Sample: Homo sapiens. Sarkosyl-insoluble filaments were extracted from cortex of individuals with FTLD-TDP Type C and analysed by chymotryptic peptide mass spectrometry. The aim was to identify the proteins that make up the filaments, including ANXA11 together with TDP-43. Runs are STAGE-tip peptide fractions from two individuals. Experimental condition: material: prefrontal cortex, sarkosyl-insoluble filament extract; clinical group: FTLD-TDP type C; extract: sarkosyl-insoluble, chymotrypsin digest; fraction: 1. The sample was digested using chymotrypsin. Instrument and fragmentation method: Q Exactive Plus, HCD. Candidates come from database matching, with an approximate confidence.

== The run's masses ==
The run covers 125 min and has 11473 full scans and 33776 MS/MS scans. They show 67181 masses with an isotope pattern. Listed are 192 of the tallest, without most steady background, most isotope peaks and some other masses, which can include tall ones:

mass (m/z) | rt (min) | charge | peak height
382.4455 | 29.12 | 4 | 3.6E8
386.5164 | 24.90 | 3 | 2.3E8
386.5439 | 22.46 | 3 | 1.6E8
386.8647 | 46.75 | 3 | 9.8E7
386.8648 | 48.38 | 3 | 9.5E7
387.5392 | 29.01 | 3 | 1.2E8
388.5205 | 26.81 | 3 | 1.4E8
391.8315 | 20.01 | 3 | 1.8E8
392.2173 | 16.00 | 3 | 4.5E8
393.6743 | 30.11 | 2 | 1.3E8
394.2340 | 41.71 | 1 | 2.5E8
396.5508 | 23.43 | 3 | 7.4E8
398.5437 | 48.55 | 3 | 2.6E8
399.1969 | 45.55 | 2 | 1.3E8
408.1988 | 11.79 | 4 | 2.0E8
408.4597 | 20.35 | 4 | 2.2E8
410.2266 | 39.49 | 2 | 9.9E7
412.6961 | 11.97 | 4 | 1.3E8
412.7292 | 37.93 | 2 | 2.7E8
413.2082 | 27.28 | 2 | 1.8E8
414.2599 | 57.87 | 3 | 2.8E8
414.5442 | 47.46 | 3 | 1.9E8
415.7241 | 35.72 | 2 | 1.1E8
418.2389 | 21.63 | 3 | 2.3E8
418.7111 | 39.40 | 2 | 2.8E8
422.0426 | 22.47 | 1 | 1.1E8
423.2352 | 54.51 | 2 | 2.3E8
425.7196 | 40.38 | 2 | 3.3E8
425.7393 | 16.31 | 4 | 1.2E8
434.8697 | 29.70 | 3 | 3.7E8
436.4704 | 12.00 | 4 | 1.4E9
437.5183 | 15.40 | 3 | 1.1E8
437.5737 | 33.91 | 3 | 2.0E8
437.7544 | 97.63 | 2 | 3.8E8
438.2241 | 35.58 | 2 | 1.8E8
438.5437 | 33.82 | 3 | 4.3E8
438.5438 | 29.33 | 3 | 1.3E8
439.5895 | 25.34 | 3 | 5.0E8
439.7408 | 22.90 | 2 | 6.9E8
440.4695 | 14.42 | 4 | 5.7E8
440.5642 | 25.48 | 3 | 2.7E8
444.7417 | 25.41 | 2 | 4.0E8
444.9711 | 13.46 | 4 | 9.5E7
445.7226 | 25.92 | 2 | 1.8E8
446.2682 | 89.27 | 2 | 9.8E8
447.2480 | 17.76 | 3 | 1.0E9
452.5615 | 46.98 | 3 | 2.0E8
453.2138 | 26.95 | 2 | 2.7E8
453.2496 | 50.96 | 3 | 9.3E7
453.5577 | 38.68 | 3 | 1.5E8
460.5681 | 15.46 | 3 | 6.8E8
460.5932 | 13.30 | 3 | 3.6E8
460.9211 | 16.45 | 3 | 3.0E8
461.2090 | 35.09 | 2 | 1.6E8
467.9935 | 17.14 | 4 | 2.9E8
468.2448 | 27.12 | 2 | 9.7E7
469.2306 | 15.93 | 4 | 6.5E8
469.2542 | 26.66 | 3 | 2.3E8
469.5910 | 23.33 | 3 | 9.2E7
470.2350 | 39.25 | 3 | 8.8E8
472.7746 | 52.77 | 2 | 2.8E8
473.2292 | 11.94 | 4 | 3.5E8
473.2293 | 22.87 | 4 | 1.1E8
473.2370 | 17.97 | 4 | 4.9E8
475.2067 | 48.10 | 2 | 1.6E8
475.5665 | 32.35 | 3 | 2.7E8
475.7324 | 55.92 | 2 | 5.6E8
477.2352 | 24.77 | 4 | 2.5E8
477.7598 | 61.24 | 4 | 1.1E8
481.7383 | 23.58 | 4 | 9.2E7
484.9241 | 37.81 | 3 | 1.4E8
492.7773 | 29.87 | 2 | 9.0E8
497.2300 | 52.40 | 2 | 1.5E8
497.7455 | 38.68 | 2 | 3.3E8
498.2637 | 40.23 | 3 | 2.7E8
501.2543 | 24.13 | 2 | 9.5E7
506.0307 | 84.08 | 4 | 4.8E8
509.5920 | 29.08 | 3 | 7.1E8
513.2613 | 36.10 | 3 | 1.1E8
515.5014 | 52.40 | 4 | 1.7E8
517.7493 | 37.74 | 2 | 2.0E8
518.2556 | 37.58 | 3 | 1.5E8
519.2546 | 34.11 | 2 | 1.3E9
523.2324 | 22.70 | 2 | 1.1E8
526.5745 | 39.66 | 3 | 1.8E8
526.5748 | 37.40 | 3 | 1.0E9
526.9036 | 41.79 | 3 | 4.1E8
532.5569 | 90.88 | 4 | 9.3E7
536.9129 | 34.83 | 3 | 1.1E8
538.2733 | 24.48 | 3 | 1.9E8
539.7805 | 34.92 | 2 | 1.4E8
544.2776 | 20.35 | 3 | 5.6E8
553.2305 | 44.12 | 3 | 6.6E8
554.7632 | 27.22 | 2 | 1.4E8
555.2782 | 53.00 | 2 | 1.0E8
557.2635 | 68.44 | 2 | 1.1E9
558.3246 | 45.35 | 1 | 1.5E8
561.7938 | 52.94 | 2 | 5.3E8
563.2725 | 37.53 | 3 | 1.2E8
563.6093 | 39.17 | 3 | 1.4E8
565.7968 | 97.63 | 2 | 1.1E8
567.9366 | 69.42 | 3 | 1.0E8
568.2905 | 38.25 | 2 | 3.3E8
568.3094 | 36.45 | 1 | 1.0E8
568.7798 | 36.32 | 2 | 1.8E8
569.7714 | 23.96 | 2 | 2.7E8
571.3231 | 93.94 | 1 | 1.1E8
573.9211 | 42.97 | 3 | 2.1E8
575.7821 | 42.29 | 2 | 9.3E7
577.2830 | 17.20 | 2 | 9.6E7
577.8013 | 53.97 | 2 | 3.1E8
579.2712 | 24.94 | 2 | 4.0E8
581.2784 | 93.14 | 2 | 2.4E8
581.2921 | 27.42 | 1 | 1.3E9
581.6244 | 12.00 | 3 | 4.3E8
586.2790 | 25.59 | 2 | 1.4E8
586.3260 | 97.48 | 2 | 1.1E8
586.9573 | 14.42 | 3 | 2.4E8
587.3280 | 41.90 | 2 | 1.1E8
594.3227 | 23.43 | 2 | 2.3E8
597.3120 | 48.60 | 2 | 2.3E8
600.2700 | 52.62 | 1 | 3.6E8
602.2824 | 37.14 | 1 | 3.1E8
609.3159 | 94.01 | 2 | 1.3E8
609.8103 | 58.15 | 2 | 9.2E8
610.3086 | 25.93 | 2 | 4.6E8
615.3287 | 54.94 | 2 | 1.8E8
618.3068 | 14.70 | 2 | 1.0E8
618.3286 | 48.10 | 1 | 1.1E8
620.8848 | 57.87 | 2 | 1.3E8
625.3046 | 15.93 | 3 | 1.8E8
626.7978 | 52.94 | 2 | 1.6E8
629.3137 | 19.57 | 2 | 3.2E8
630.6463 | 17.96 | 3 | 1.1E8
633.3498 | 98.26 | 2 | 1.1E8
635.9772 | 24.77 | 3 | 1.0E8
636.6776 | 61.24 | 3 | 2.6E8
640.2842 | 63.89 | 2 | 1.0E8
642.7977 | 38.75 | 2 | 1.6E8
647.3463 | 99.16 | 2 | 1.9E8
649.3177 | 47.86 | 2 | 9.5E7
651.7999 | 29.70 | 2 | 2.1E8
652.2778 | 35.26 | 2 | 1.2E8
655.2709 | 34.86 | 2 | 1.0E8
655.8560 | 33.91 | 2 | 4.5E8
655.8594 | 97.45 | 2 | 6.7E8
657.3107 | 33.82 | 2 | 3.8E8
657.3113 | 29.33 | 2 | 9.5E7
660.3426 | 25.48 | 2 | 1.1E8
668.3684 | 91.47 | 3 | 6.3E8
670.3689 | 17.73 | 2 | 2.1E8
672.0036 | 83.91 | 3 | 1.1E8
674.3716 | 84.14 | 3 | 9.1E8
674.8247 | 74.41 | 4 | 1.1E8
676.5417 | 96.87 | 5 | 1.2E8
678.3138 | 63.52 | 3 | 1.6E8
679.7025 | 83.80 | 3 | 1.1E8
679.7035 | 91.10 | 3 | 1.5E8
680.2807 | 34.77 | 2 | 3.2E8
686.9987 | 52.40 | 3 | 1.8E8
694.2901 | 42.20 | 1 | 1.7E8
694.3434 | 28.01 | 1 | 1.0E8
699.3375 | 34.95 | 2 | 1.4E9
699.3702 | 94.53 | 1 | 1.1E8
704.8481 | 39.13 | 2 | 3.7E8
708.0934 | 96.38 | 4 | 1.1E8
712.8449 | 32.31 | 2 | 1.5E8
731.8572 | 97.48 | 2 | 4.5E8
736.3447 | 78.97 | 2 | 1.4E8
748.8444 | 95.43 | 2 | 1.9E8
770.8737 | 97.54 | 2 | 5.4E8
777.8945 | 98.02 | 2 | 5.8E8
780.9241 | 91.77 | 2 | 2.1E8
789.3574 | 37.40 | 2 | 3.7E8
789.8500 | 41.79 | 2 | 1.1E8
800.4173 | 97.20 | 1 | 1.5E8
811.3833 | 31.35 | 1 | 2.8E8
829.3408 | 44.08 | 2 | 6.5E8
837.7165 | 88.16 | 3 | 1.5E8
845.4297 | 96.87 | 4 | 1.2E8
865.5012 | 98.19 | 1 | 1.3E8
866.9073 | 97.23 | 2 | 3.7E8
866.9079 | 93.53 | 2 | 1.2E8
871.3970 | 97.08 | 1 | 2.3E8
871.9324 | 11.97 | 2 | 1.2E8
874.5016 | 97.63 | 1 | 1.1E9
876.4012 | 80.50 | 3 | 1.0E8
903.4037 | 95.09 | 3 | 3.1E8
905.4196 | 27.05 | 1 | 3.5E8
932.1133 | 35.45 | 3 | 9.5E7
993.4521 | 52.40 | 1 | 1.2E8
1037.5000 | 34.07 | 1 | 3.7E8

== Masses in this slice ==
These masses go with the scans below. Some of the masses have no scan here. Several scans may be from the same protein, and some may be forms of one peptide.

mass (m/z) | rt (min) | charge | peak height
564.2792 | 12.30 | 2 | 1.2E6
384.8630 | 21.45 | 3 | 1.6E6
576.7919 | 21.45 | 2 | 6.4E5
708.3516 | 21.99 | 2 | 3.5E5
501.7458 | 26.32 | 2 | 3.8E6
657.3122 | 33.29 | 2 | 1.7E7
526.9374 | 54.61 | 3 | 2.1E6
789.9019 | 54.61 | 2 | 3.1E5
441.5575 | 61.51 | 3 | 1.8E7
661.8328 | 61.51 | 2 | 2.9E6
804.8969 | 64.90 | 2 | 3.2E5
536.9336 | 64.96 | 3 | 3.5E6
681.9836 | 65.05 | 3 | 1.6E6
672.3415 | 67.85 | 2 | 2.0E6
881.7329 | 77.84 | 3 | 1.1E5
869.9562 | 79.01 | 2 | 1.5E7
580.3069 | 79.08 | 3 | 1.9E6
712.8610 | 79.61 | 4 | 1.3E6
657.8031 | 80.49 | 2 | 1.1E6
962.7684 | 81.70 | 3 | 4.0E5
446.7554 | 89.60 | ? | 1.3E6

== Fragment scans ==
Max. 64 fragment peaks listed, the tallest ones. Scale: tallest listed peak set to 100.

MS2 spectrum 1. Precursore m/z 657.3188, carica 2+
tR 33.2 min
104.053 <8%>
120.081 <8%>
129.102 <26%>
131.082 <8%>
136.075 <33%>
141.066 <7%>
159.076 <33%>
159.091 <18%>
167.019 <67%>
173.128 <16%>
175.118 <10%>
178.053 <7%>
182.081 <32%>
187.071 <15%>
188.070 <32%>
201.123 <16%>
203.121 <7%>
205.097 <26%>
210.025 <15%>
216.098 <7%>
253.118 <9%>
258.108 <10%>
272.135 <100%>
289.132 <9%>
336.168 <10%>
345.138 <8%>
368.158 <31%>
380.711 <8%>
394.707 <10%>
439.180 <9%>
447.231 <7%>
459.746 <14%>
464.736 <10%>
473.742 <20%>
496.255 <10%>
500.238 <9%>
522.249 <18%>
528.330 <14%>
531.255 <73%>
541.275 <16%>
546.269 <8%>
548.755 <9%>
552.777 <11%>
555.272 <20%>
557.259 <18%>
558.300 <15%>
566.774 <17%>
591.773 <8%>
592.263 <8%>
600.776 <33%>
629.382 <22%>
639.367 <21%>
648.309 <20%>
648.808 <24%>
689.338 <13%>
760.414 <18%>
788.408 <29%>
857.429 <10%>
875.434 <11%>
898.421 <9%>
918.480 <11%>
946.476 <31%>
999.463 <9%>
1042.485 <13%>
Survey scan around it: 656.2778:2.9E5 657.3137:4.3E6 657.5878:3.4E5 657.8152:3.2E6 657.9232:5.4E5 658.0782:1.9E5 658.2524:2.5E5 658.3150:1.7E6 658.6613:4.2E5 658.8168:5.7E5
Ions assigned: 600.776 -> y9²⁺, 136.075 -> immonium Y, 946.476 -> b8, 368.158 -> y2, 205.097 -> y1, 648.808 -> precursor-NH3²⁺, 648.309 -> precursor-H2O²⁺, 473.742 -> b8²⁺, 555.272 -> b9²⁺, 557.259 -> y8²⁺, 159.091 -> immonium W, 173.128 -> a2, 201.123 -> b2, 918.480 -> a8, 496.255 -> y3, 464.736 -> b8-H2O²⁺, 500.238 -> y7²⁺, 898.421 -> y6, 999.463 -> y7, 592.263 -> y9-NH3²⁺, 591.773 -> y9-H2O²⁺, 546.269 -> b9-H2O²⁺
Assignment: LSNTNC[Carbamidomethyl]KKYW (confidence 0.99)
Protein: Chymotrypsinogen A (P00766, Bos taurus), a common contaminant
Looks chimeric with: RDGTKMVSADAY, charge 2, m/z 657.31; its peaks: 182.081 -> y1, 253.118 -> y2, 272.135 -> b2, 439.180 -> y4, 558.300 -> b5, 689.338 -> b6, 788.408 -> b7, 875.434 -> b8, 1042.485 -> y10

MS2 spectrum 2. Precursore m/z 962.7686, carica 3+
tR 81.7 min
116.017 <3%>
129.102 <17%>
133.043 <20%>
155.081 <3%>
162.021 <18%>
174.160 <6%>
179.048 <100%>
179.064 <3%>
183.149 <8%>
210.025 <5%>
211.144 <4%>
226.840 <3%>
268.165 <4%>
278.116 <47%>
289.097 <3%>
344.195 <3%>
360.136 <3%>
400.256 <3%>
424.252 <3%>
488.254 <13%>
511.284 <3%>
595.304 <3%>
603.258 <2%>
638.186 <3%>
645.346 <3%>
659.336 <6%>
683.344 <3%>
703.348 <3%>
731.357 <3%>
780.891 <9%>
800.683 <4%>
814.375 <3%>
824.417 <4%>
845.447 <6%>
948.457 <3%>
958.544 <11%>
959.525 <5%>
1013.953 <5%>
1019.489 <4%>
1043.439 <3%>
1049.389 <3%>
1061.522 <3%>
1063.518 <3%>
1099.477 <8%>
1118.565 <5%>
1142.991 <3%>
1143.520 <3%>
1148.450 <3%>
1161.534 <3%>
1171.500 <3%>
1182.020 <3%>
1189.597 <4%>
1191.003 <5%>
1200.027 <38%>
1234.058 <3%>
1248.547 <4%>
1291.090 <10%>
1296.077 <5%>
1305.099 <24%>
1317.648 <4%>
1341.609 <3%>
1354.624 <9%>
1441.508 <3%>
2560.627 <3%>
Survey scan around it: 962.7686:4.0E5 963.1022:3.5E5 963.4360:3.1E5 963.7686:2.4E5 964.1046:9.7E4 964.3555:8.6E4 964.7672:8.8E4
Ions assigned: 179.048 -> y1, 278.116 -> y2, 1200.027 -> b25²⁺, 1305.099 -> b27²⁺, 133.043 -> immonium C(cam), 488.254 -> y4, 958.544 -> b9, 1354.624 -> b28²⁺, 780.891 -> b16²⁺, 183.149 -> internal PL-CO, 1099.477 -> b22²⁺, 659.336 -> b13²⁺, 845.447 -> b8, 1191.003 -> b25-H2O²⁺, 1296.077 -> b27-H2O²⁺, 1118.565 -> b10, 1248.547 -> b26²⁺, 211.144 -> internal PL, 824.417 -> b17²⁺, 1189.597 -> b11, 268.165 -> internal GPL, 1317.648 -> b13, 400.256 -> b4, 155.081 -> internal GP, 1142.991 -> b23²⁺, 289.097 -> internal C[Carbamidomethyl]AG, 731.357 -> b15²⁺, 1171.500 -> b24²⁺, 595.304 -> b11²⁺
Assignment: GTKIKDAMIC[Carbamidomethyl]AGASGVSSC[Carbamidomethyl]MGDSGGPLVC[Carbamidomethyl] (confidence 0.99)
Protein: Chymotrypsinogen A (P00766, Bos taurus), a common contaminant

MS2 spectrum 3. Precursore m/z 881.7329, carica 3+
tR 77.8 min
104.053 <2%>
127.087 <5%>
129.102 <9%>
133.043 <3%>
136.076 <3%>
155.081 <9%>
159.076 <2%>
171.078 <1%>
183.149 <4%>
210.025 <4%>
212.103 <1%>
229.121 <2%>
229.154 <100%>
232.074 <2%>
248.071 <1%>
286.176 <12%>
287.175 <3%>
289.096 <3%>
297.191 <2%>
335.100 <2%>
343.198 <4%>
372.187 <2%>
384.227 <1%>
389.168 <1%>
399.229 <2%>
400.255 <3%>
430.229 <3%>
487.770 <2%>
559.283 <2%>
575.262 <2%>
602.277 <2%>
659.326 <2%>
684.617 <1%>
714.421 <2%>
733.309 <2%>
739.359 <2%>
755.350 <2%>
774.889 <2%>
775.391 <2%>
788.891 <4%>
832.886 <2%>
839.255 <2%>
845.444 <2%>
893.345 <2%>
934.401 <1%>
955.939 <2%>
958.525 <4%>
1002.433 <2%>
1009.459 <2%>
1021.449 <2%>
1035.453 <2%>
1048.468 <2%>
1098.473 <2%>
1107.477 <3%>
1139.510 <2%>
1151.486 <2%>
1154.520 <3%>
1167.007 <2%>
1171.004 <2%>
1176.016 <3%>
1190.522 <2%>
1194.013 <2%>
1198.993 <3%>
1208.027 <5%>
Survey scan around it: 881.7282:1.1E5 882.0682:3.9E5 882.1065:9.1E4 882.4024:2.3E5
Ions assigned: 229.154 -> y2, 286.176 -> y3, 155.081 -> internal GP, 1208.027 -> b25²⁺, 127.087 -> internal GP-CO, 343.198 -> y4, 788.891 -> b16²⁺, 400.255 -> b4, 430.229 -> y5, 133.043 -> immonium C(cam), 1107.477 -> b22²⁺, 289.096 -> internal C[Carbamidomethyl]AG, 104.053 -> immonium M, 739.359 -> b15²⁺, 232.074 -> internal C[Carbamidomethyl]A, 893.345 -> y9, 955.939 -> b19²⁺, 714.421 -> b7, 159.076 -> b2, 335.100 -> internal SSC[Carbamidomethyl], 602.277 -> y7, 1171.004 -> b24-NH3²⁺, 487.770 -> b9²⁺, 1098.473 -> b22-H2O²⁺, 733.309 -> y8, 248.071 -> internal SC[Carbamidomethyl], 212.103 -> internal GGP
Assignment: GTKIKDAM[Oxidation]IC[Carbamidomethyl]AGASGVSSC[Carbamidomethyl]MGDSGGPL (confidence 0.99)
Protein: Chymotrypsinogen A (P00766, Bos taurus), a common contaminant

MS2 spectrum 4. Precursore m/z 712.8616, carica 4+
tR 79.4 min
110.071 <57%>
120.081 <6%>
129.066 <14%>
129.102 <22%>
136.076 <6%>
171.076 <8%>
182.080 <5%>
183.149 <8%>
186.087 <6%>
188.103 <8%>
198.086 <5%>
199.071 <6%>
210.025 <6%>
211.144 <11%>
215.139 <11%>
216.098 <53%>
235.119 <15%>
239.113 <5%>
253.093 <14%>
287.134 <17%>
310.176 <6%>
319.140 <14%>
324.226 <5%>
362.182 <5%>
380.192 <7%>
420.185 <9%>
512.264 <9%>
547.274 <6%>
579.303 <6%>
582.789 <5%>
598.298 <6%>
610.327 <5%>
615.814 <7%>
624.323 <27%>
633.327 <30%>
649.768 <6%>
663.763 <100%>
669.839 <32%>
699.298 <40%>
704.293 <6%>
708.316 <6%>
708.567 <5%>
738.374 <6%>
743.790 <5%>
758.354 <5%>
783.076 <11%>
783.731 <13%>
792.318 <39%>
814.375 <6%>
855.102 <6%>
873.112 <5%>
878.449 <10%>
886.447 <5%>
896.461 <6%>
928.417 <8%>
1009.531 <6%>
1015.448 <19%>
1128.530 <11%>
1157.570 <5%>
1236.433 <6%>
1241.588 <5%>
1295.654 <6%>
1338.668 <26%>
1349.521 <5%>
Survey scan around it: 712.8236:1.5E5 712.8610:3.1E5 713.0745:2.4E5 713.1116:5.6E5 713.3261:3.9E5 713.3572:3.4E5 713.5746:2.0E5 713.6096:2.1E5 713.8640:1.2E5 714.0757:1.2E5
Ions assigned: 216.098 -> b2, 669.839 -> y11²⁺, 1338.668 -> y11, 1015.448 -> y8, 287.134 -> b3, 1128.530 -> y9, 783.076 -> y20³⁺, 878.449 -> y23³⁺, 188.103 -> a2, 928.417 -> y7, 598.298 -> y4, 547.274 -> b10-H2O²⁺, 814.375 -> y6, 199.071 -> b2-NH3, 310.176 -> y2, 136.076 -> immonium Y, 182.080 -> y1, 324.226 -> internal LPL, 198.086 -> b2-H2O, 610.327 -> internal PDRLQ
Assignment: TNANTPDRLQQASLPLLSNTN[Deamidated]C[Carbamidomethyl]KKY (confidence 0.80) or TNANTPDRLQQASLPLLSN[Deamidated]TNC[Carbamidomethyl]KKY (confidence 0.05)
Protein: Chymotrypsinogen A (P00766, Bos taurus), a common contaminant

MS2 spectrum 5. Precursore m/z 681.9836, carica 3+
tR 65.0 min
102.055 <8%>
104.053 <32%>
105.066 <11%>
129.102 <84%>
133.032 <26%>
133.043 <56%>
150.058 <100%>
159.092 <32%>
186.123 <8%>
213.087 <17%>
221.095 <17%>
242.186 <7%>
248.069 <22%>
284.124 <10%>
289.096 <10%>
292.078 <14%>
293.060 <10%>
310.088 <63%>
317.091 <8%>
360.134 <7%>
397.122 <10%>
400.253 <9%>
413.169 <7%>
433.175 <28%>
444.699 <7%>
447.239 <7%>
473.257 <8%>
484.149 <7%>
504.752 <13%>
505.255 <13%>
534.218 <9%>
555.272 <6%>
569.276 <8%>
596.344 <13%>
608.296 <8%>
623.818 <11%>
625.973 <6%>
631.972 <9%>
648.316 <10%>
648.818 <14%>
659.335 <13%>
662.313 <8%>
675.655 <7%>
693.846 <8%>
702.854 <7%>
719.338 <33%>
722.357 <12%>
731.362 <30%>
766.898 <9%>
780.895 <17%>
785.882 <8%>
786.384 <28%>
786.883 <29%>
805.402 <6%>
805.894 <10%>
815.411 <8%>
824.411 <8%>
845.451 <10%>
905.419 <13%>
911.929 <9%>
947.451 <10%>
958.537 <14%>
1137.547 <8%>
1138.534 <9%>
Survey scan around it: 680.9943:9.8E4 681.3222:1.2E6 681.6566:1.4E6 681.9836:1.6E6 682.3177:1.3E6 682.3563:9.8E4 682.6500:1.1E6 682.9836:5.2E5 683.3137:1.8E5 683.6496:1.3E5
Relative to scan 2, this peptide measures about 842.36 Da lighter. The peaks in common include that scan's b4, b8, b9, b13²⁺, b15²⁺, b16²⁺ and b17²⁺.
Ions assigned: 150.058 -> y1, 310.088 -> y2, 133.043 -> immonium C(cam), 104.053 -> immonium M, 731.362 -> b15²⁺, 780.895 -> b16²⁺, 292.078 -> y2-H2O, 958.537 -> b9, 659.335 -> b13²⁺, 722.357 -> b15-H2O²⁺, 623.818 -> b12²⁺, 289.096 -> internal C[Carbamidomethyl]AG, 397.122 -> y3, 845.451 -> b8, 400.253 -> b4, 815.411 -> b17-H2O²⁺, 693.846 -> b14-H2O²⁺, 824.411 -> b17²⁺, 702.854 -> b14²⁺, 360.134 -> internal C[Carbamidomethyl]AGA, 484.149 -> y4
Assignment: GTKIKDAMIC[Carbamidomethyl]AGASGVSSC[Carbamidomethyl]M (confidence 0.99)
Protein: Chymotrypsinogen A (P00766, Bos taurus), a common contaminant

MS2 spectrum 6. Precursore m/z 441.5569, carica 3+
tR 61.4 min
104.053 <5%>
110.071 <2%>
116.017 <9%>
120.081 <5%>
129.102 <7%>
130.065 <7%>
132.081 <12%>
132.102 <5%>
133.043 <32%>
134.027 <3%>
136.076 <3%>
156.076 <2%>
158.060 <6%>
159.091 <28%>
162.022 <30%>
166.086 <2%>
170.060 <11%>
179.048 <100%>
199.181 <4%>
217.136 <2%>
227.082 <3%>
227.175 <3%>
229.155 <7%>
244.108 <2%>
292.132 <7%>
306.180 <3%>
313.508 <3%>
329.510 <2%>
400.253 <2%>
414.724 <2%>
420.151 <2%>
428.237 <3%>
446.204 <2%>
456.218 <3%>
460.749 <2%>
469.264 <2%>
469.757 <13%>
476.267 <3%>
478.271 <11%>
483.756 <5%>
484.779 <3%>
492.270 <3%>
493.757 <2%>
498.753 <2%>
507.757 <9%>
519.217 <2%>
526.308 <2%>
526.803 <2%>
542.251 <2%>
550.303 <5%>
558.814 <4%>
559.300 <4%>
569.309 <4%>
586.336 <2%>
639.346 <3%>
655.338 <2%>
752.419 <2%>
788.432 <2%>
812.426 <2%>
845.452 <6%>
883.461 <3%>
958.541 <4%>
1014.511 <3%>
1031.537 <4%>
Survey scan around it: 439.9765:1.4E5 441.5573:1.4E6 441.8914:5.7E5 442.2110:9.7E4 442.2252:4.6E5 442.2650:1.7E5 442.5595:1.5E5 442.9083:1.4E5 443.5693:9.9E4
Ions assigned: 179.048 -> y1, 133.043 -> immonium C(cam), 159.091 -> immonium W, 507.757 -> b9-NH3²⁺, 292.132 -> y2, 104.053 -> immonium M, 1031.537 -> b9, 569.309 -> b5-NH3, 883.461 -> b8-NH3, 1014.511 -> b9-NH3, 586.336 -> b5, 244.108 -> b2, 812.426 -> b7-NH3, 400.253 -> internal GTKI, 446.204 -> internal KDAM
Assignment: WGTKIKDAMIC[Carbamidomethyl] (confidence 0.90)
Protein: Chymotrypsinogen A (P00766, Bos taurus), a common contaminant

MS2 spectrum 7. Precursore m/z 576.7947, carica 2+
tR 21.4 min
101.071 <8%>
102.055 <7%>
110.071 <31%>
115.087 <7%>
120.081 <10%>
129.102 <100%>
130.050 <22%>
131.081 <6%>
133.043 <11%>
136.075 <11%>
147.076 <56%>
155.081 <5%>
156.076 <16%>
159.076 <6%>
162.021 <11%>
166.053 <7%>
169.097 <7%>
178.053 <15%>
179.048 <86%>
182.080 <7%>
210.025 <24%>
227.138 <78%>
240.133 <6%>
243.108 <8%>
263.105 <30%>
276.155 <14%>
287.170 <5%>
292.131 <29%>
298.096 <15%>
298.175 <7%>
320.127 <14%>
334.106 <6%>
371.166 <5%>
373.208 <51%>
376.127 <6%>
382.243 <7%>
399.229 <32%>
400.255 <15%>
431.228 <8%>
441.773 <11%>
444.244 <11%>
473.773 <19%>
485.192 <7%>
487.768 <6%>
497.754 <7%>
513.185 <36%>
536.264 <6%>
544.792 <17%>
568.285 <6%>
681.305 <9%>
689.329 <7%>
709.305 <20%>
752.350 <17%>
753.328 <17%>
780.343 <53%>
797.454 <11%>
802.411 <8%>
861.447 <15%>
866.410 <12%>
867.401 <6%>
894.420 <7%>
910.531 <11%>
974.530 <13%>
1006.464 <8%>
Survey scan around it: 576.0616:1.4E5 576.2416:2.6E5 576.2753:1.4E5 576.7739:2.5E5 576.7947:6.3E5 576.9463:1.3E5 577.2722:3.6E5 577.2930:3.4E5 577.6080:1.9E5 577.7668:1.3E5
Relative to scan 3, the neutral mass is about 1490.60 Da lighter. The peaks in common include that scan's b2, b4 and b9²⁺.
Ions assigned: 179.048 -> y1, 292.131 -> y2, 544.792 -> precursor-CH4SO²⁺, 753.328 -> y6, 861.447 -> b8, 400.255 -> b4, 974.530 -> b9, 866.410 -> y7, 133.043 -> immonium C(cam), 910.531 -> b9-CH4SO, 797.454 -> b8-CH4SO, 802.411 -> y7-CH4SO, 431.228 -> b8²⁺, 382.243 -> b4-H2O, 497.754 -> y8²⁺, 689.329 -> y6-CH4SO, 131.081 -> a2, 159.076 -> b2, 334.106 -> internal DAM[Oxidation], 487.768 -> b9²⁺, 287.170 -> b3
Assignment: GTKIKDAM[Oxidation]IC[Carbamidomethyl] (confidence 0.90)
Protein: Chymotrypsinogen A (P00766, Bos taurus), a common contaminant

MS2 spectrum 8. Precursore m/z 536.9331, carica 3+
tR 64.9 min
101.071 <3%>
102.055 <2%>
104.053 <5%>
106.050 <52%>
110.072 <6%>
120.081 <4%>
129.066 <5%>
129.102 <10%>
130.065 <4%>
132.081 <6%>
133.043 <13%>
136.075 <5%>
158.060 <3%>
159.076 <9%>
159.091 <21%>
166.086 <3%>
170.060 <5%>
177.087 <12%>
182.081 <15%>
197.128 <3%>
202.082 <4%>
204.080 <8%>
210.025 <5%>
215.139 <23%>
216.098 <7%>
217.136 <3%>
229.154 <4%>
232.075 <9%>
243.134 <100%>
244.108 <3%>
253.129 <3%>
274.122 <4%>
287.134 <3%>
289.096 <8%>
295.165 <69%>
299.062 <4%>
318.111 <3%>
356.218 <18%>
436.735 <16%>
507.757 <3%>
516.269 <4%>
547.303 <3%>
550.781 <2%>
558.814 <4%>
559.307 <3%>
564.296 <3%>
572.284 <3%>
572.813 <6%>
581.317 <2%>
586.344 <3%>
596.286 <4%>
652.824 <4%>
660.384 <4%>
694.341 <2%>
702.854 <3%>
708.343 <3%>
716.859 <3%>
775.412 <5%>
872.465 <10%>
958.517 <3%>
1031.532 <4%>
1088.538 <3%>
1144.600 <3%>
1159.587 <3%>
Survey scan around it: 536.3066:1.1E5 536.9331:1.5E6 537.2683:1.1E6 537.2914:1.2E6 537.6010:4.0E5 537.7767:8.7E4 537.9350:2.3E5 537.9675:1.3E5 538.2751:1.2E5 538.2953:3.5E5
Compared with scan 6, this peptide measures about 286.13 Da heavier. The peaks in common include scan 6's b2, b5 and b9.
Ions assigned: 106.050 -> y1, 159.091 -> immonium W, 133.043 -> immonium C(cam), 177.087 -> y2, 159.076 -> y2-H2O, 289.096 -> internal C[Carbamidomethyl]AG, 216.098 -> y3-H2O, 572.813 -> b10²⁺, 104.053 -> immonium M, 516.269 -> b9²⁺, 1031.532 -> b9, 652.824 -> b11²⁺, 716.859 -> b13²⁺, 586.344 -> b5, 244.108 -> b2, 318.111 -> internal DAM, 702.854 -> y14-H2O²⁺, 708.343 -> b13-NH3²⁺, 1144.600 -> b10, 287.134 -> y4-H2O, 507.757 -> b9-NH3²⁺, 564.296 -> b10-NH3²⁺
Assignment: WGTKIKDAMIC[Carbamidomethyl]AGAS (confidence 0.99)
Protein: Chymotrypsinogen A (P00766, Bos taurus), a common contaminant

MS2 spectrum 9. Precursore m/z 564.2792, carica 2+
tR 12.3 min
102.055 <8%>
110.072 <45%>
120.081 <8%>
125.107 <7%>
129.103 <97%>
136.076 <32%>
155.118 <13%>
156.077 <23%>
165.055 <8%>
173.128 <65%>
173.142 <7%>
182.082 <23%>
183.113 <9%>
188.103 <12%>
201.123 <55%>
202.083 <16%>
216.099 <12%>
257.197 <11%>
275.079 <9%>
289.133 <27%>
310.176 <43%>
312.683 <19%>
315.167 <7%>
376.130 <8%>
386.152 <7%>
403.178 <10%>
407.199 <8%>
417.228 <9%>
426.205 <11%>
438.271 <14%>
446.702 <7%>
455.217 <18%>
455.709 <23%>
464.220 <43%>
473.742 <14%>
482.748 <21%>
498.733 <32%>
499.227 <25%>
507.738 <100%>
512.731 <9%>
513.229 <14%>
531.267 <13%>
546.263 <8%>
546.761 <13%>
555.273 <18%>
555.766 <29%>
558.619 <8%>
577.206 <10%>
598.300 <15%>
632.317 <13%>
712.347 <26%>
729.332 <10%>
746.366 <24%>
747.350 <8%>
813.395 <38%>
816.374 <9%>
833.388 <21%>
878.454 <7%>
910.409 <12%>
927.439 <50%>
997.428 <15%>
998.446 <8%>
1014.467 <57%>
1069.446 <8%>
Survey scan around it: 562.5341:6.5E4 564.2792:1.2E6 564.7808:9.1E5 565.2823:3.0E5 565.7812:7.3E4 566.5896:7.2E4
Compared with scan 1, the neutral mass is about 186.08 Da lighter. The peaks in common include scan 1's b2 and b8²⁺. Shifted by that mass, divided by the ion's charge: that scan's y2 to 182.082 (y1 here), y3 to 310.176 (y2 here), y6 to 712.347 (y5 here), y7 to 813.395 (y6 here), y7²⁺ to 407.199 (y6²⁺ here).
Ions assigned: 507.738 -> y8²⁺, 173.128 -> a2, 1014.467 -> y8, 201.123 -> b2, 927.439 -> y7, 464.220 -> y7²⁺, 310.176 -> y2, 813.395 -> y6, 498.733 -> y8-H2O²⁺, 136.076 -> immonium Y, 555.766 -> precursor-NH3²⁺, 289.133 -> internal C[Carbamidomethyl]K, 712.347 -> y5, 499.227 -> y8-NH3²⁺, 182.082 -> y1, 455.709 -> y7-NH3²⁺, 555.273 -> precursor-H2O²⁺, 455.217 -> y7-H2O²⁺, 202.083 -> internal SN, 598.300 -> y4, 473.742 -> b8²⁺, 513.229 -> b5-NH3, 438.271 -> y3, 910.409 -> y7-NH3, 188.103 -> internal NT-CO, 216.099 -> internal NT, 257.197 -> internal KK, 403.178 -> internal NC[Carbamidomethyl]K, 275.079 -> internal NC[Carbamidomethyl], 183.113 -> b2-H2O, 417.228 -> internal C[Carbamidomethyl]KK, 407.199 -> y6²⁺, 376.130 -> internal TNC[Carbamidomethyl], 315.167 -> b3
Assignment: LSNTNC[Carbamidomethyl]KKY (confidence 0.99)
Protein: Chymotrypsinogen A (P00766, Bos taurus), a common contaminant

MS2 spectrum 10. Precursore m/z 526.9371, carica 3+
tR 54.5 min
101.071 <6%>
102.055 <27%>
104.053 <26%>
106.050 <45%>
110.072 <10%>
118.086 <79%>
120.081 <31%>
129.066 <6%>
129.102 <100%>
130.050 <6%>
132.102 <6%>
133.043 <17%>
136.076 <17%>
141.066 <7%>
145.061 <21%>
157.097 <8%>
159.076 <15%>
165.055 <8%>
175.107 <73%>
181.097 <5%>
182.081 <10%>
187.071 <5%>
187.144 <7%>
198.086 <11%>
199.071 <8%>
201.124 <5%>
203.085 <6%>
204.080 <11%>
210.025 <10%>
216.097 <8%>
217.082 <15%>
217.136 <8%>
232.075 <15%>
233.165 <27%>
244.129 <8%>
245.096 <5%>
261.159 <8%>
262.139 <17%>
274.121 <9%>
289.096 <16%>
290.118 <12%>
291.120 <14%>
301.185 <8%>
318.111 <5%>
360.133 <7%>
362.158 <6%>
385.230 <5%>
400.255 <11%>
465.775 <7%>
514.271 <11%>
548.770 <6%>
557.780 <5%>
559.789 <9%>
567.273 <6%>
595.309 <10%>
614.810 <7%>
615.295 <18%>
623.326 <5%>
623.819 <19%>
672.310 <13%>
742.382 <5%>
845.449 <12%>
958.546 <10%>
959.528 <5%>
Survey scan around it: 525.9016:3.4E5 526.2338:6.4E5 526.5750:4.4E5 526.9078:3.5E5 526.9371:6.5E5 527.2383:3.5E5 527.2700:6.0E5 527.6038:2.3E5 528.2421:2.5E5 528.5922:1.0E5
Against scan 5, this peptide measures about 465.14 Da lighter. Shared peaks include scan 5's b4, b8, b9 and b12²⁺.
Ions assigned: 118.086 -> y1, 175.107 -> y2, 104.053 -> immonium M, 623.819 -> b12²⁺, 133.043 -> immonium C(cam), 262.139 -> y3, 289.096 -> internal C[Carbamidomethyl]AG, 159.076 -> b2, 845.449 -> b8, 400.255 -> b4, 198.086 -> internal GAS-H2O, 595.309 -> b11²⁺, 958.546 -> b9, 559.789 -> b10²⁺, 244.129 -> y3-H2O, 157.097 -> y2-H2O, 216.097 -> internal GAS, 360.133 -> internal C[Carbamidomethyl]AGA, 141.066 -> b2-H2O, 614.810 -> b12-H2O²⁺, 318.111 -> internal DAM
Assignment: GTKIKDAMIC[Carbamidomethyl]AGASGV (confidence 0.99)
Protein: Chymotrypsinogen A (P00766, Bos taurus), a common contaminant

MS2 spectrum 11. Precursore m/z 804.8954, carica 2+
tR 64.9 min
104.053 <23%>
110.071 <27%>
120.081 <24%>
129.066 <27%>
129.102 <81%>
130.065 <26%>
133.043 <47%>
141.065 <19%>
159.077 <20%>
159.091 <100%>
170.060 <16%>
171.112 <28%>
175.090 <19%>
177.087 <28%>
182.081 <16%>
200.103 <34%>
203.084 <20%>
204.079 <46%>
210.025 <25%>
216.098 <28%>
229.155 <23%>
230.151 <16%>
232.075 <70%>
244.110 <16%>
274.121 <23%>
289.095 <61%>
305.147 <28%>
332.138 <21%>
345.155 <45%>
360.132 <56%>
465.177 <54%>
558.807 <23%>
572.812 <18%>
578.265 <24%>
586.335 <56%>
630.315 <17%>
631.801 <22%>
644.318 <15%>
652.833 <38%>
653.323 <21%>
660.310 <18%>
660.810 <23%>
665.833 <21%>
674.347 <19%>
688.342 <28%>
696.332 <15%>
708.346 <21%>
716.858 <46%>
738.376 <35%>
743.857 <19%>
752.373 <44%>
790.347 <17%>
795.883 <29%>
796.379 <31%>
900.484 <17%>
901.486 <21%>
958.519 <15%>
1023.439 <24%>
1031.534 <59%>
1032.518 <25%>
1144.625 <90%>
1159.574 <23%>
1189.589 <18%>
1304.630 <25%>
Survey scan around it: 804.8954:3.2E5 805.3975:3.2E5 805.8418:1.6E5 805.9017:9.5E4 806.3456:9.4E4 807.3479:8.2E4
Same neutral mass as scan 8, in a different charge state and at about the same time. The peaks in common include scan 8's b2, b5, b9, b10, b10²⁺, b11²⁺, b13²⁺ and y2.
Ions assigned: 159.091 -> immonium W, 1144.625 -> b10, 232.075 -> internal C[Carbamidomethyl]A, 289.095 -> internal C[Carbamidomethyl]AG, 1031.534 -> b9, 360.132 -> internal C[Carbamidomethyl]AGA, 586.335 -> b5, 465.177 -> y5, 133.043 -> immonium C(cam), 204.079 -> internal C[Carbamidomethyl]A-CO, 716.858 -> b13²⁺, 345.155 -> b3, 752.373 -> b14²⁺, 652.833 -> b11²⁺, 200.103 -> internal AGA, 796.379 -> precursor-NH3²⁺, 795.883 -> precursor-H2O²⁺, 688.342 -> b12²⁺, 177.087 -> y2, 216.098 -> y3-H2O, 305.147 -> y4, 129.066 -> internal AG, 1304.630 -> b11, 578.265 -> y6, 274.121 -> internal IC[Carbamidomethyl], 104.053 -> immonium M, 708.346 -> b13-NH3²⁺, 159.077 -> y2-H2O, 203.084 -> internal AM, 743.857 -> b14-NH3²⁺, 674.347 -> y13-H2O²⁺, 175.090 -> internal AM-CO, 572.812 -> b10²⁺, 900.484 -> b8, 244.110 -> b2, 230.151 -> internal TK, 644.318 -> b11-NH3²⁺
Assignment: WGTKIKDAMIC[Carbamidomethyl]AGAS (confidence 0.99)
Protein: Chymotrypsinogen A (P00766, Bos taurus), a common contaminant

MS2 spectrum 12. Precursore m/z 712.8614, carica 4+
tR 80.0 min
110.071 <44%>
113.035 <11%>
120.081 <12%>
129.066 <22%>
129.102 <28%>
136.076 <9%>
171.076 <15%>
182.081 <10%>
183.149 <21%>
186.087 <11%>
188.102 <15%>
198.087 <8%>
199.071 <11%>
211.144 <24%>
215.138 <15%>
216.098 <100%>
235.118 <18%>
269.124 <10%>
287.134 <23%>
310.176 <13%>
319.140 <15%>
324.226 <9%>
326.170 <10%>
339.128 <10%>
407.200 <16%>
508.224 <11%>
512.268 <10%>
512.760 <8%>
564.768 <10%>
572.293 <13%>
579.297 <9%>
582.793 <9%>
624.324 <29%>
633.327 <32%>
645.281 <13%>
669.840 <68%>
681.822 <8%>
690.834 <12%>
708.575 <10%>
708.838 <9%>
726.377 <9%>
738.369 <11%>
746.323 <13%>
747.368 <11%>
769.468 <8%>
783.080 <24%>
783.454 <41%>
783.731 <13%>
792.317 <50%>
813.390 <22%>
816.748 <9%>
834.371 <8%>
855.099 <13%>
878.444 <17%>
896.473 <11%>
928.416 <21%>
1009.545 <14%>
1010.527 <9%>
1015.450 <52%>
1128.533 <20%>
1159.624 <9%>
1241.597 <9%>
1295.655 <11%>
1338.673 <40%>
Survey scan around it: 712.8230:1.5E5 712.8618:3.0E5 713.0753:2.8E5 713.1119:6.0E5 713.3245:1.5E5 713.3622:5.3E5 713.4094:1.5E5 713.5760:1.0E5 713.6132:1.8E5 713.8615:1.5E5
Against scan 9, this peptide measures about 1720.87 Da heavier. Shared peaks include that scan's y1, y2, y6 and y6²⁺.
Ions assigned: 216.098 -> b2, 669.840 -> y11²⁺, 1015.450 -> y8, 1338.673 -> y11, 783.080 -> y20³⁺, 211.144 -> internal LP, 287.134 -> b3, 813.390 -> y6, 928.416 -> y7, 183.149 -> internal LP-CO, 1128.533 -> y9, 878.444 -> y23³⁺, 407.200 -> y6²⁺, 188.102 -> a2, 310.176 -> y2, 690.834 -> b13-NH3²⁺, 199.071 -> b2-NH3, 186.087 -> internal NA, 747.368 -> b14-NH3²⁺, 508.224 -> y8²⁺, 182.081 -> y1, 269.124 -> b3-H2O, 564.768 -> y9²⁺, 324.226 -> internal LPL, 136.076 -> immonium Y, 816.748 -> y21³⁺, 726.377 -> y12²⁺, 198.087 -> b2-H2O
Assignment: TNANTPDRLQQASLPLLSN[Deamidated]TNC[Carbamidomethyl]KKY (confidence 0.98)
Protein: Chymotrypsinogen A (P00766, Bos taurus), a common contaminant

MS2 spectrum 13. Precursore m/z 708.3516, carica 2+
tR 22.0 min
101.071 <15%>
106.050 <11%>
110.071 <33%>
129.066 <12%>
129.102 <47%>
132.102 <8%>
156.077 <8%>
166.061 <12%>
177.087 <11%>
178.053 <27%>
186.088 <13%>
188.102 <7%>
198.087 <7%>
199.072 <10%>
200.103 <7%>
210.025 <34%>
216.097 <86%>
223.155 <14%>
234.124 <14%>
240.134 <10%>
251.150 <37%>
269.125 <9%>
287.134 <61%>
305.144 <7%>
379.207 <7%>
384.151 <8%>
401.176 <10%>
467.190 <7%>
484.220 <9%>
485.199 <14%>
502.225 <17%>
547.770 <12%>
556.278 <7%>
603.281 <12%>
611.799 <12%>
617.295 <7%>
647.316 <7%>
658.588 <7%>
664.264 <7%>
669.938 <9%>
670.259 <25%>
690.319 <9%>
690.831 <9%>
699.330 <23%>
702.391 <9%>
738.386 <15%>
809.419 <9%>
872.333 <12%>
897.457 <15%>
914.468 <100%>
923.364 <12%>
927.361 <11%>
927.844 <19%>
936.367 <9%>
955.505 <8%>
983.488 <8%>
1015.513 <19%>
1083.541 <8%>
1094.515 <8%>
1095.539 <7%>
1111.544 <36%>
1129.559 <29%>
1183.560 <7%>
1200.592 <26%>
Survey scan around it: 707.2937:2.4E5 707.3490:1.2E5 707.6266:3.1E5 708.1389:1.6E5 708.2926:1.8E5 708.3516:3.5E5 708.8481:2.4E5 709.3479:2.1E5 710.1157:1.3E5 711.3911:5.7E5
Ions assigned: 914.468 -> y8, 216.097 -> b2, 287.134 -> b3, 1111.544 -> b10, 1129.559 -> y10, 1200.592 -> y11, 1015.513 -> y9, 502.225 -> b5, 738.386 -> internal PDRLQQ, 101.071 -> immonium Q, 485.199 -> b5-NH3, 186.088 -> internal NA, 547.770 -> b10-NH3²⁺, 611.799 -> b11-NH3²⁺, 106.050 -> y1, 177.087 -> y2, 401.176 -> b4, 199.072 -> b2-NH3, 702.391 -> y6, 269.125 -> b3-H2O, 484.220 -> b5-H2O, 1094.515 -> b10-NH3, 384.151 -> b4-NH3, 983.488 -> b9, 200.103 -> internal QA, 1183.560 -> y11-NH3, 188.102 -> a2, 305.144 -> y3, 556.278 -> b10²⁺, 198.087 -> b2-H2O, 647.316 -> b12-NH3²⁺
Assignment: TNANTPDRLQQAS (confidence 0.90)
Protein: Chymotrypsinogen A (P00766, Bos taurus), a common contaminant

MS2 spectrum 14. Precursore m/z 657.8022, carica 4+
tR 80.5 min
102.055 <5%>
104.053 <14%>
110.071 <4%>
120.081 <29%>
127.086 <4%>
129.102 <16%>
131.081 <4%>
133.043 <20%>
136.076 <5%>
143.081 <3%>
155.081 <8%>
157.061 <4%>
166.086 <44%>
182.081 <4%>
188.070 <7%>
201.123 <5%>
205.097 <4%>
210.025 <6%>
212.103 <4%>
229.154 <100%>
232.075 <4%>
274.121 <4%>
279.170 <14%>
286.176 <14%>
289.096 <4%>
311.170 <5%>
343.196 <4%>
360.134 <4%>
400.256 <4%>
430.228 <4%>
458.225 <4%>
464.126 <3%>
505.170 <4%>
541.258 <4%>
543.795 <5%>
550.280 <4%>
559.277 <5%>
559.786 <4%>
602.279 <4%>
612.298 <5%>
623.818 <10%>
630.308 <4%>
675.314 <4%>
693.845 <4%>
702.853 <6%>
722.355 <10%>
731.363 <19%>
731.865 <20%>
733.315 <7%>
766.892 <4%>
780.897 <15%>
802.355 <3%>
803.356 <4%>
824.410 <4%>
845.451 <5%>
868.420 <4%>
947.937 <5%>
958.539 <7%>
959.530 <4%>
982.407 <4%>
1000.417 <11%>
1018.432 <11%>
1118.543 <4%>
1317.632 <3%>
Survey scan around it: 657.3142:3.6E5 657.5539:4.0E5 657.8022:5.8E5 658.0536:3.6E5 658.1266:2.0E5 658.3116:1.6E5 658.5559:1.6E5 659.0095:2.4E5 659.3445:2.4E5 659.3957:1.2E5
Ions assigned: 229.154 -> y2, 133.043 -> immonium C(cam), 731.865 -> b15²⁺ iso1, 731.363 -> b15²⁺, 780.897 -> b16²⁺, 104.053 -> immonium M, 286.176 -> y3, 722.355 -> b15-H2O²⁺, 623.818 -> b12²⁺, 155.081 -> internal GP, 733.315 -> y8, 958.539 -> b9, 702.853 -> b14²⁺, 947.937 -> b19²⁺, 845.451 -> b8, 289.096 -> internal C[Carbamidomethyl]AG, 824.410 -> b17²⁺, 693.845 -> b14-H2O²⁺, 559.786 -> b10²⁺, 127.086 -> internal GP-CO, 360.134 -> internal C[Carbamidomethyl]AGA, 232.075 -> internal C[Carbamidomethyl]A, 430.228 -> y5, 131.081 -> a2, 212.103 -> internal GGP, 602.279 -> y7, 343.196 -> y4, 274.121 -> internal IC[Carbamidomethyl], 400.256 -> b4, 464.126 -> internal C[Carbamidomethyl]MGD
Assignment: GTKIKDAMIC[Carbamidomethyl]AGASGVSSC[Carbamidomethyl]MGDSGGPL picked at isotope +1 (confidence 0.99)
Protein: Chymotrypsinogen A (P00766, Bos taurus), a common contaminant

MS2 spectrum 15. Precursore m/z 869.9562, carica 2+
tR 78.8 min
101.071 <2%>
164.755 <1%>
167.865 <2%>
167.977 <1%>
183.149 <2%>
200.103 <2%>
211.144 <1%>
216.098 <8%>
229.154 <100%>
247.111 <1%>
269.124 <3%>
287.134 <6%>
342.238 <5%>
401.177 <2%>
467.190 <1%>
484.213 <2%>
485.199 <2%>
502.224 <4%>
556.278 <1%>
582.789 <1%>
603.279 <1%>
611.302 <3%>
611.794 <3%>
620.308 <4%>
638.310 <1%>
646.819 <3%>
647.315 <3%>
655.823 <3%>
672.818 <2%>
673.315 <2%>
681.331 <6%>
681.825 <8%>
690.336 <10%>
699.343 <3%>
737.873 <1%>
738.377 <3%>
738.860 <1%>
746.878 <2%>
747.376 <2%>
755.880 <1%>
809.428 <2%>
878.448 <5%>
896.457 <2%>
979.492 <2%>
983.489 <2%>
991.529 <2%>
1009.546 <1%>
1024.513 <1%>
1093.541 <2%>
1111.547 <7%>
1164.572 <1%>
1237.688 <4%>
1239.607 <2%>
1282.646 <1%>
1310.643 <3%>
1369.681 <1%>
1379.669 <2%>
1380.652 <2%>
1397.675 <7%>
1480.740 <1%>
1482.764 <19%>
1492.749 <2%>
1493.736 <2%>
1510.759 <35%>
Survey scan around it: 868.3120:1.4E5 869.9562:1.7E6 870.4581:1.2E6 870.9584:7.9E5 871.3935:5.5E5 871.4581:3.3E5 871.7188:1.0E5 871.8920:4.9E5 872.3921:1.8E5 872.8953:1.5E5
Compared with scan 13, this peptide measures about 323.21 Da heavier. Shared peaks include scan 13's b2, b3, b4, b5, b9, b10 and b10²⁺. Shifted by that mass: that scan's y8 to 1237.688 (y11 here).
Ions assigned: 229.154 -> y2, 1510.759 -> b14, 1482.764 -> a14, 690.336 -> b13-H2O²⁺, 216.098 -> b2, 1111.547 -> b10, 1397.675 -> b13, 287.134 -> b3, 342.238 -> y3, 620.308 -> b11²⁺, 1237.688 -> y11, 502.224 -> b5, 1310.643 -> b12, 269.124 -> b3-H2O, 655.823 -> b12²⁺, 647.315 -> b12-NH3²⁺, 699.343 -> b13²⁺, 646.819 -> b12-H2O²⁺, 611.794 -> b11-NH3²⁺, 611.302 -> b11-H2O²⁺, 1379.669 -> b13-H2O, 983.489 -> b9, 1239.607 -> b11, 401.177 -> b4, 1093.541 -> b10-H2O, 485.199 -> b5-NH3, 484.213 -> b5-H2O, 1493.736 -> b14-NH3, 747.376 -> b14-NH3²⁺, 1492.749 -> b14-H2O, 1380.652 -> b13-NH3, 746.878 -> b14-H2O²⁺, 101.071 -> immonium Q, 200.103 -> internal QA, 211.144 -> y2-H2O, 556.278 -> b10²⁺, 1282.646 -> a12, 755.880 -> b14²⁺, 1369.681 -> a13
Assignment: TNANTPDRLQQASLPL (confidence 0.99)
Protein: Chymotrypsinogen A (P00766, Bos taurus), a common contaminant

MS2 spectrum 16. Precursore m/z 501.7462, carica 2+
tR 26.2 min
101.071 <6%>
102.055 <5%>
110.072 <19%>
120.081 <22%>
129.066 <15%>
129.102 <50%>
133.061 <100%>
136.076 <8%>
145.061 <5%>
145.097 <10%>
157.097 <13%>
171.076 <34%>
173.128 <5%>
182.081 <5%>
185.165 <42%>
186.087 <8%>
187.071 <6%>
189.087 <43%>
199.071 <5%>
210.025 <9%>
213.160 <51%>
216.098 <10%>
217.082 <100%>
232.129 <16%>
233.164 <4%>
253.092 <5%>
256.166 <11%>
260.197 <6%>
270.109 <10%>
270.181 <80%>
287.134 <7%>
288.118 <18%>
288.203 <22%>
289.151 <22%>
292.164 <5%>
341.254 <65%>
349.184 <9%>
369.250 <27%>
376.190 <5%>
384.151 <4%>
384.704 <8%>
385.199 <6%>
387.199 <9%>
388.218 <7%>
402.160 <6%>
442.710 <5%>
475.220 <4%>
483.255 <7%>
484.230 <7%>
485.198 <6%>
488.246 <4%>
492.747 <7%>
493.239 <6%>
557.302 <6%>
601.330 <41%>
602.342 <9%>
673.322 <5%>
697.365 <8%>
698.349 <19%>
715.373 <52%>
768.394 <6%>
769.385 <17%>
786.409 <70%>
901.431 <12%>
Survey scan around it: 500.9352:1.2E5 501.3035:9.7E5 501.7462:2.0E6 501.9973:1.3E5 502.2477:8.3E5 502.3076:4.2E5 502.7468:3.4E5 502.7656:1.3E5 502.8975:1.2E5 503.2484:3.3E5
Ions assigned: 217.082 -> b2, 786.409 -> y7, 715.373 -> y6, 189.087 -> a2, 601.330 -> y5, 288.203 -> y2, 698.349 -> y6-NH3, 288.118 -> b3, 769.385 -> y7-NH3, 901.431 -> y8, 216.098 -> internal NT, 270.109 -> b3-H2O, 349.184 -> y6-H2O²⁺, 186.087 -> internal AN, 384.704 -> y7-H2O²⁺, 697.365 -> y6-H2O, 287.134 -> internal ANT, 483.255 -> y4-NH3, 187.071 -> internal N[Deamidated]A, 385.199 -> y7-NH3²⁺, 485.198 -> b5-H2O, 402.160 -> b4, 768.394 -> y7-H2O, 292.164 -> y5-H2O²⁺, 442.710 -> y8-NH3²⁺, 199.071 -> b2-H2O, 384.151 -> b4-H2O
Assignment: TN[Deamidated]ANTPDRL (confidence 0.99)
Protein: Chymotrypsinogen A (P00766, Bos taurus), a common contaminant

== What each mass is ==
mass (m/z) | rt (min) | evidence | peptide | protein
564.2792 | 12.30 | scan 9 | LSNTNC[Carbamidomethyl]KKY | Chymotrypsinogen A (P00766) of Bos taurus, a contaminant
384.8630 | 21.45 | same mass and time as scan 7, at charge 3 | GTKIKDAM[Oxidation]IC[Carbamidomethyl] | Chymotrypsinogen A (P00766) of Bos taurus, a contaminant
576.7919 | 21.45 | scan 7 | GTKIKDAM[Oxidation]IC[Carbamidomethyl] | Chymotrypsinogen A (P00766) of Bos taurus, a contaminant
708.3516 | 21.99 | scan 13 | TNANTPDRLQQAS | Chymotrypsinogen A (P00766) of Bos taurus, a contaminant
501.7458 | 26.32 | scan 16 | TN[Deamidated]ANTPDRL | Chymotrypsinogen A (P00766) of Bos taurus, a contaminant
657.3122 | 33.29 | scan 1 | LSNTNC[Carbamidomethyl]KKYW | Chymotrypsinogen A (P00766) of Bos taurus, a contaminant
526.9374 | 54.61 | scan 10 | GTKIKDAMIC[Carbamidomethyl]AGASGV | Chymotrypsinogen A (P00766) of Bos taurus, a contaminant
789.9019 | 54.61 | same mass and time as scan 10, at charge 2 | GTKIKDAMIC[Carbamidomethyl]AGASGV | Chymotrypsinogen A (P00766) of Bos taurus, a contaminant
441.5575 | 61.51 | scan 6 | WGTKIKDAMIC[Carbamidomethyl] | Chymotrypsinogen A (P00766) of Bos taurus, a contaminant
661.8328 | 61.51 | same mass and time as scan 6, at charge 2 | WGTKIKDAMIC[Carbamidomethyl] | Chymotrypsinogen A (P00766) of Bos taurus, a contaminant
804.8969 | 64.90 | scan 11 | WGTKIKDAMIC[Carbamidomethyl]AGAS | Chymotrypsinogen A (P00766) of Bos taurus, a contaminant
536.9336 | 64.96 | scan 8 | WGTKIKDAMIC[Carbamidomethyl]AGAS | Chymotrypsinogen A (P00766) of Bos taurus, a contaminant
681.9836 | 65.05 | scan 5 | GTKIKDAMIC[Carbamidomethyl]AGASGVSSC[Carbamidomethyl]M | Chymotrypsinogen A (P00766) of Bos taurus, a contaminant
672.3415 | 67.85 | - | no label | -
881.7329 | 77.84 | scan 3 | GTKIKDAM[Oxidation]IC[Carbamidomethyl]AGASGVSSC[Carbamidomethyl]MGDSGGPL | Chymotrypsinogen A (P00766) of Bos taurus, a contaminant
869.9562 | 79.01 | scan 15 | TNANTPDRLQQASLPL | Chymotrypsinogen A (P00766) of Bos taurus, a contaminant
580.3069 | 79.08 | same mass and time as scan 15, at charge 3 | TNANTPDRLQQASLPL | Chymotrypsinogen A (P00766) of Bos taurus, a contaminant
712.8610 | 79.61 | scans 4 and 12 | TNANTPDRLQQASLPLLSN[Deamidated]TNC[Carbamidomethyl]KKY | Chymotrypsinogen A (P00766) of Bos taurus, a contaminant
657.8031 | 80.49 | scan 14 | GTKIKDAMIC[Carbamidomethyl]AGASGVSSC[Carbamidomethyl]MGDSGGPL picked at isotope +1 | Chymotrypsinogen A (P00766) of Bos taurus, a contaminant
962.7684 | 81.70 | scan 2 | GTKIKDAMIC[Carbamidomethyl]AGASGVSSC[Carbamidomethyl]MGDSGGPLVC[Carbamidomethyl] | Chymotrypsinogen A (P00766) of Bos taurus, a contaminant
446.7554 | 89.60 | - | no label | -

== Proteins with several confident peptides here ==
- Scans 1, 2, 3, 4, 5, 6, 7, 8, 9, 10, 11, 12, 13, 14, 15 and 16: 13 peptides of Chymotrypsinogen A (P00766, Bos taurus), a common contaminant. These scans cover residues 147-201 of its 245 residues.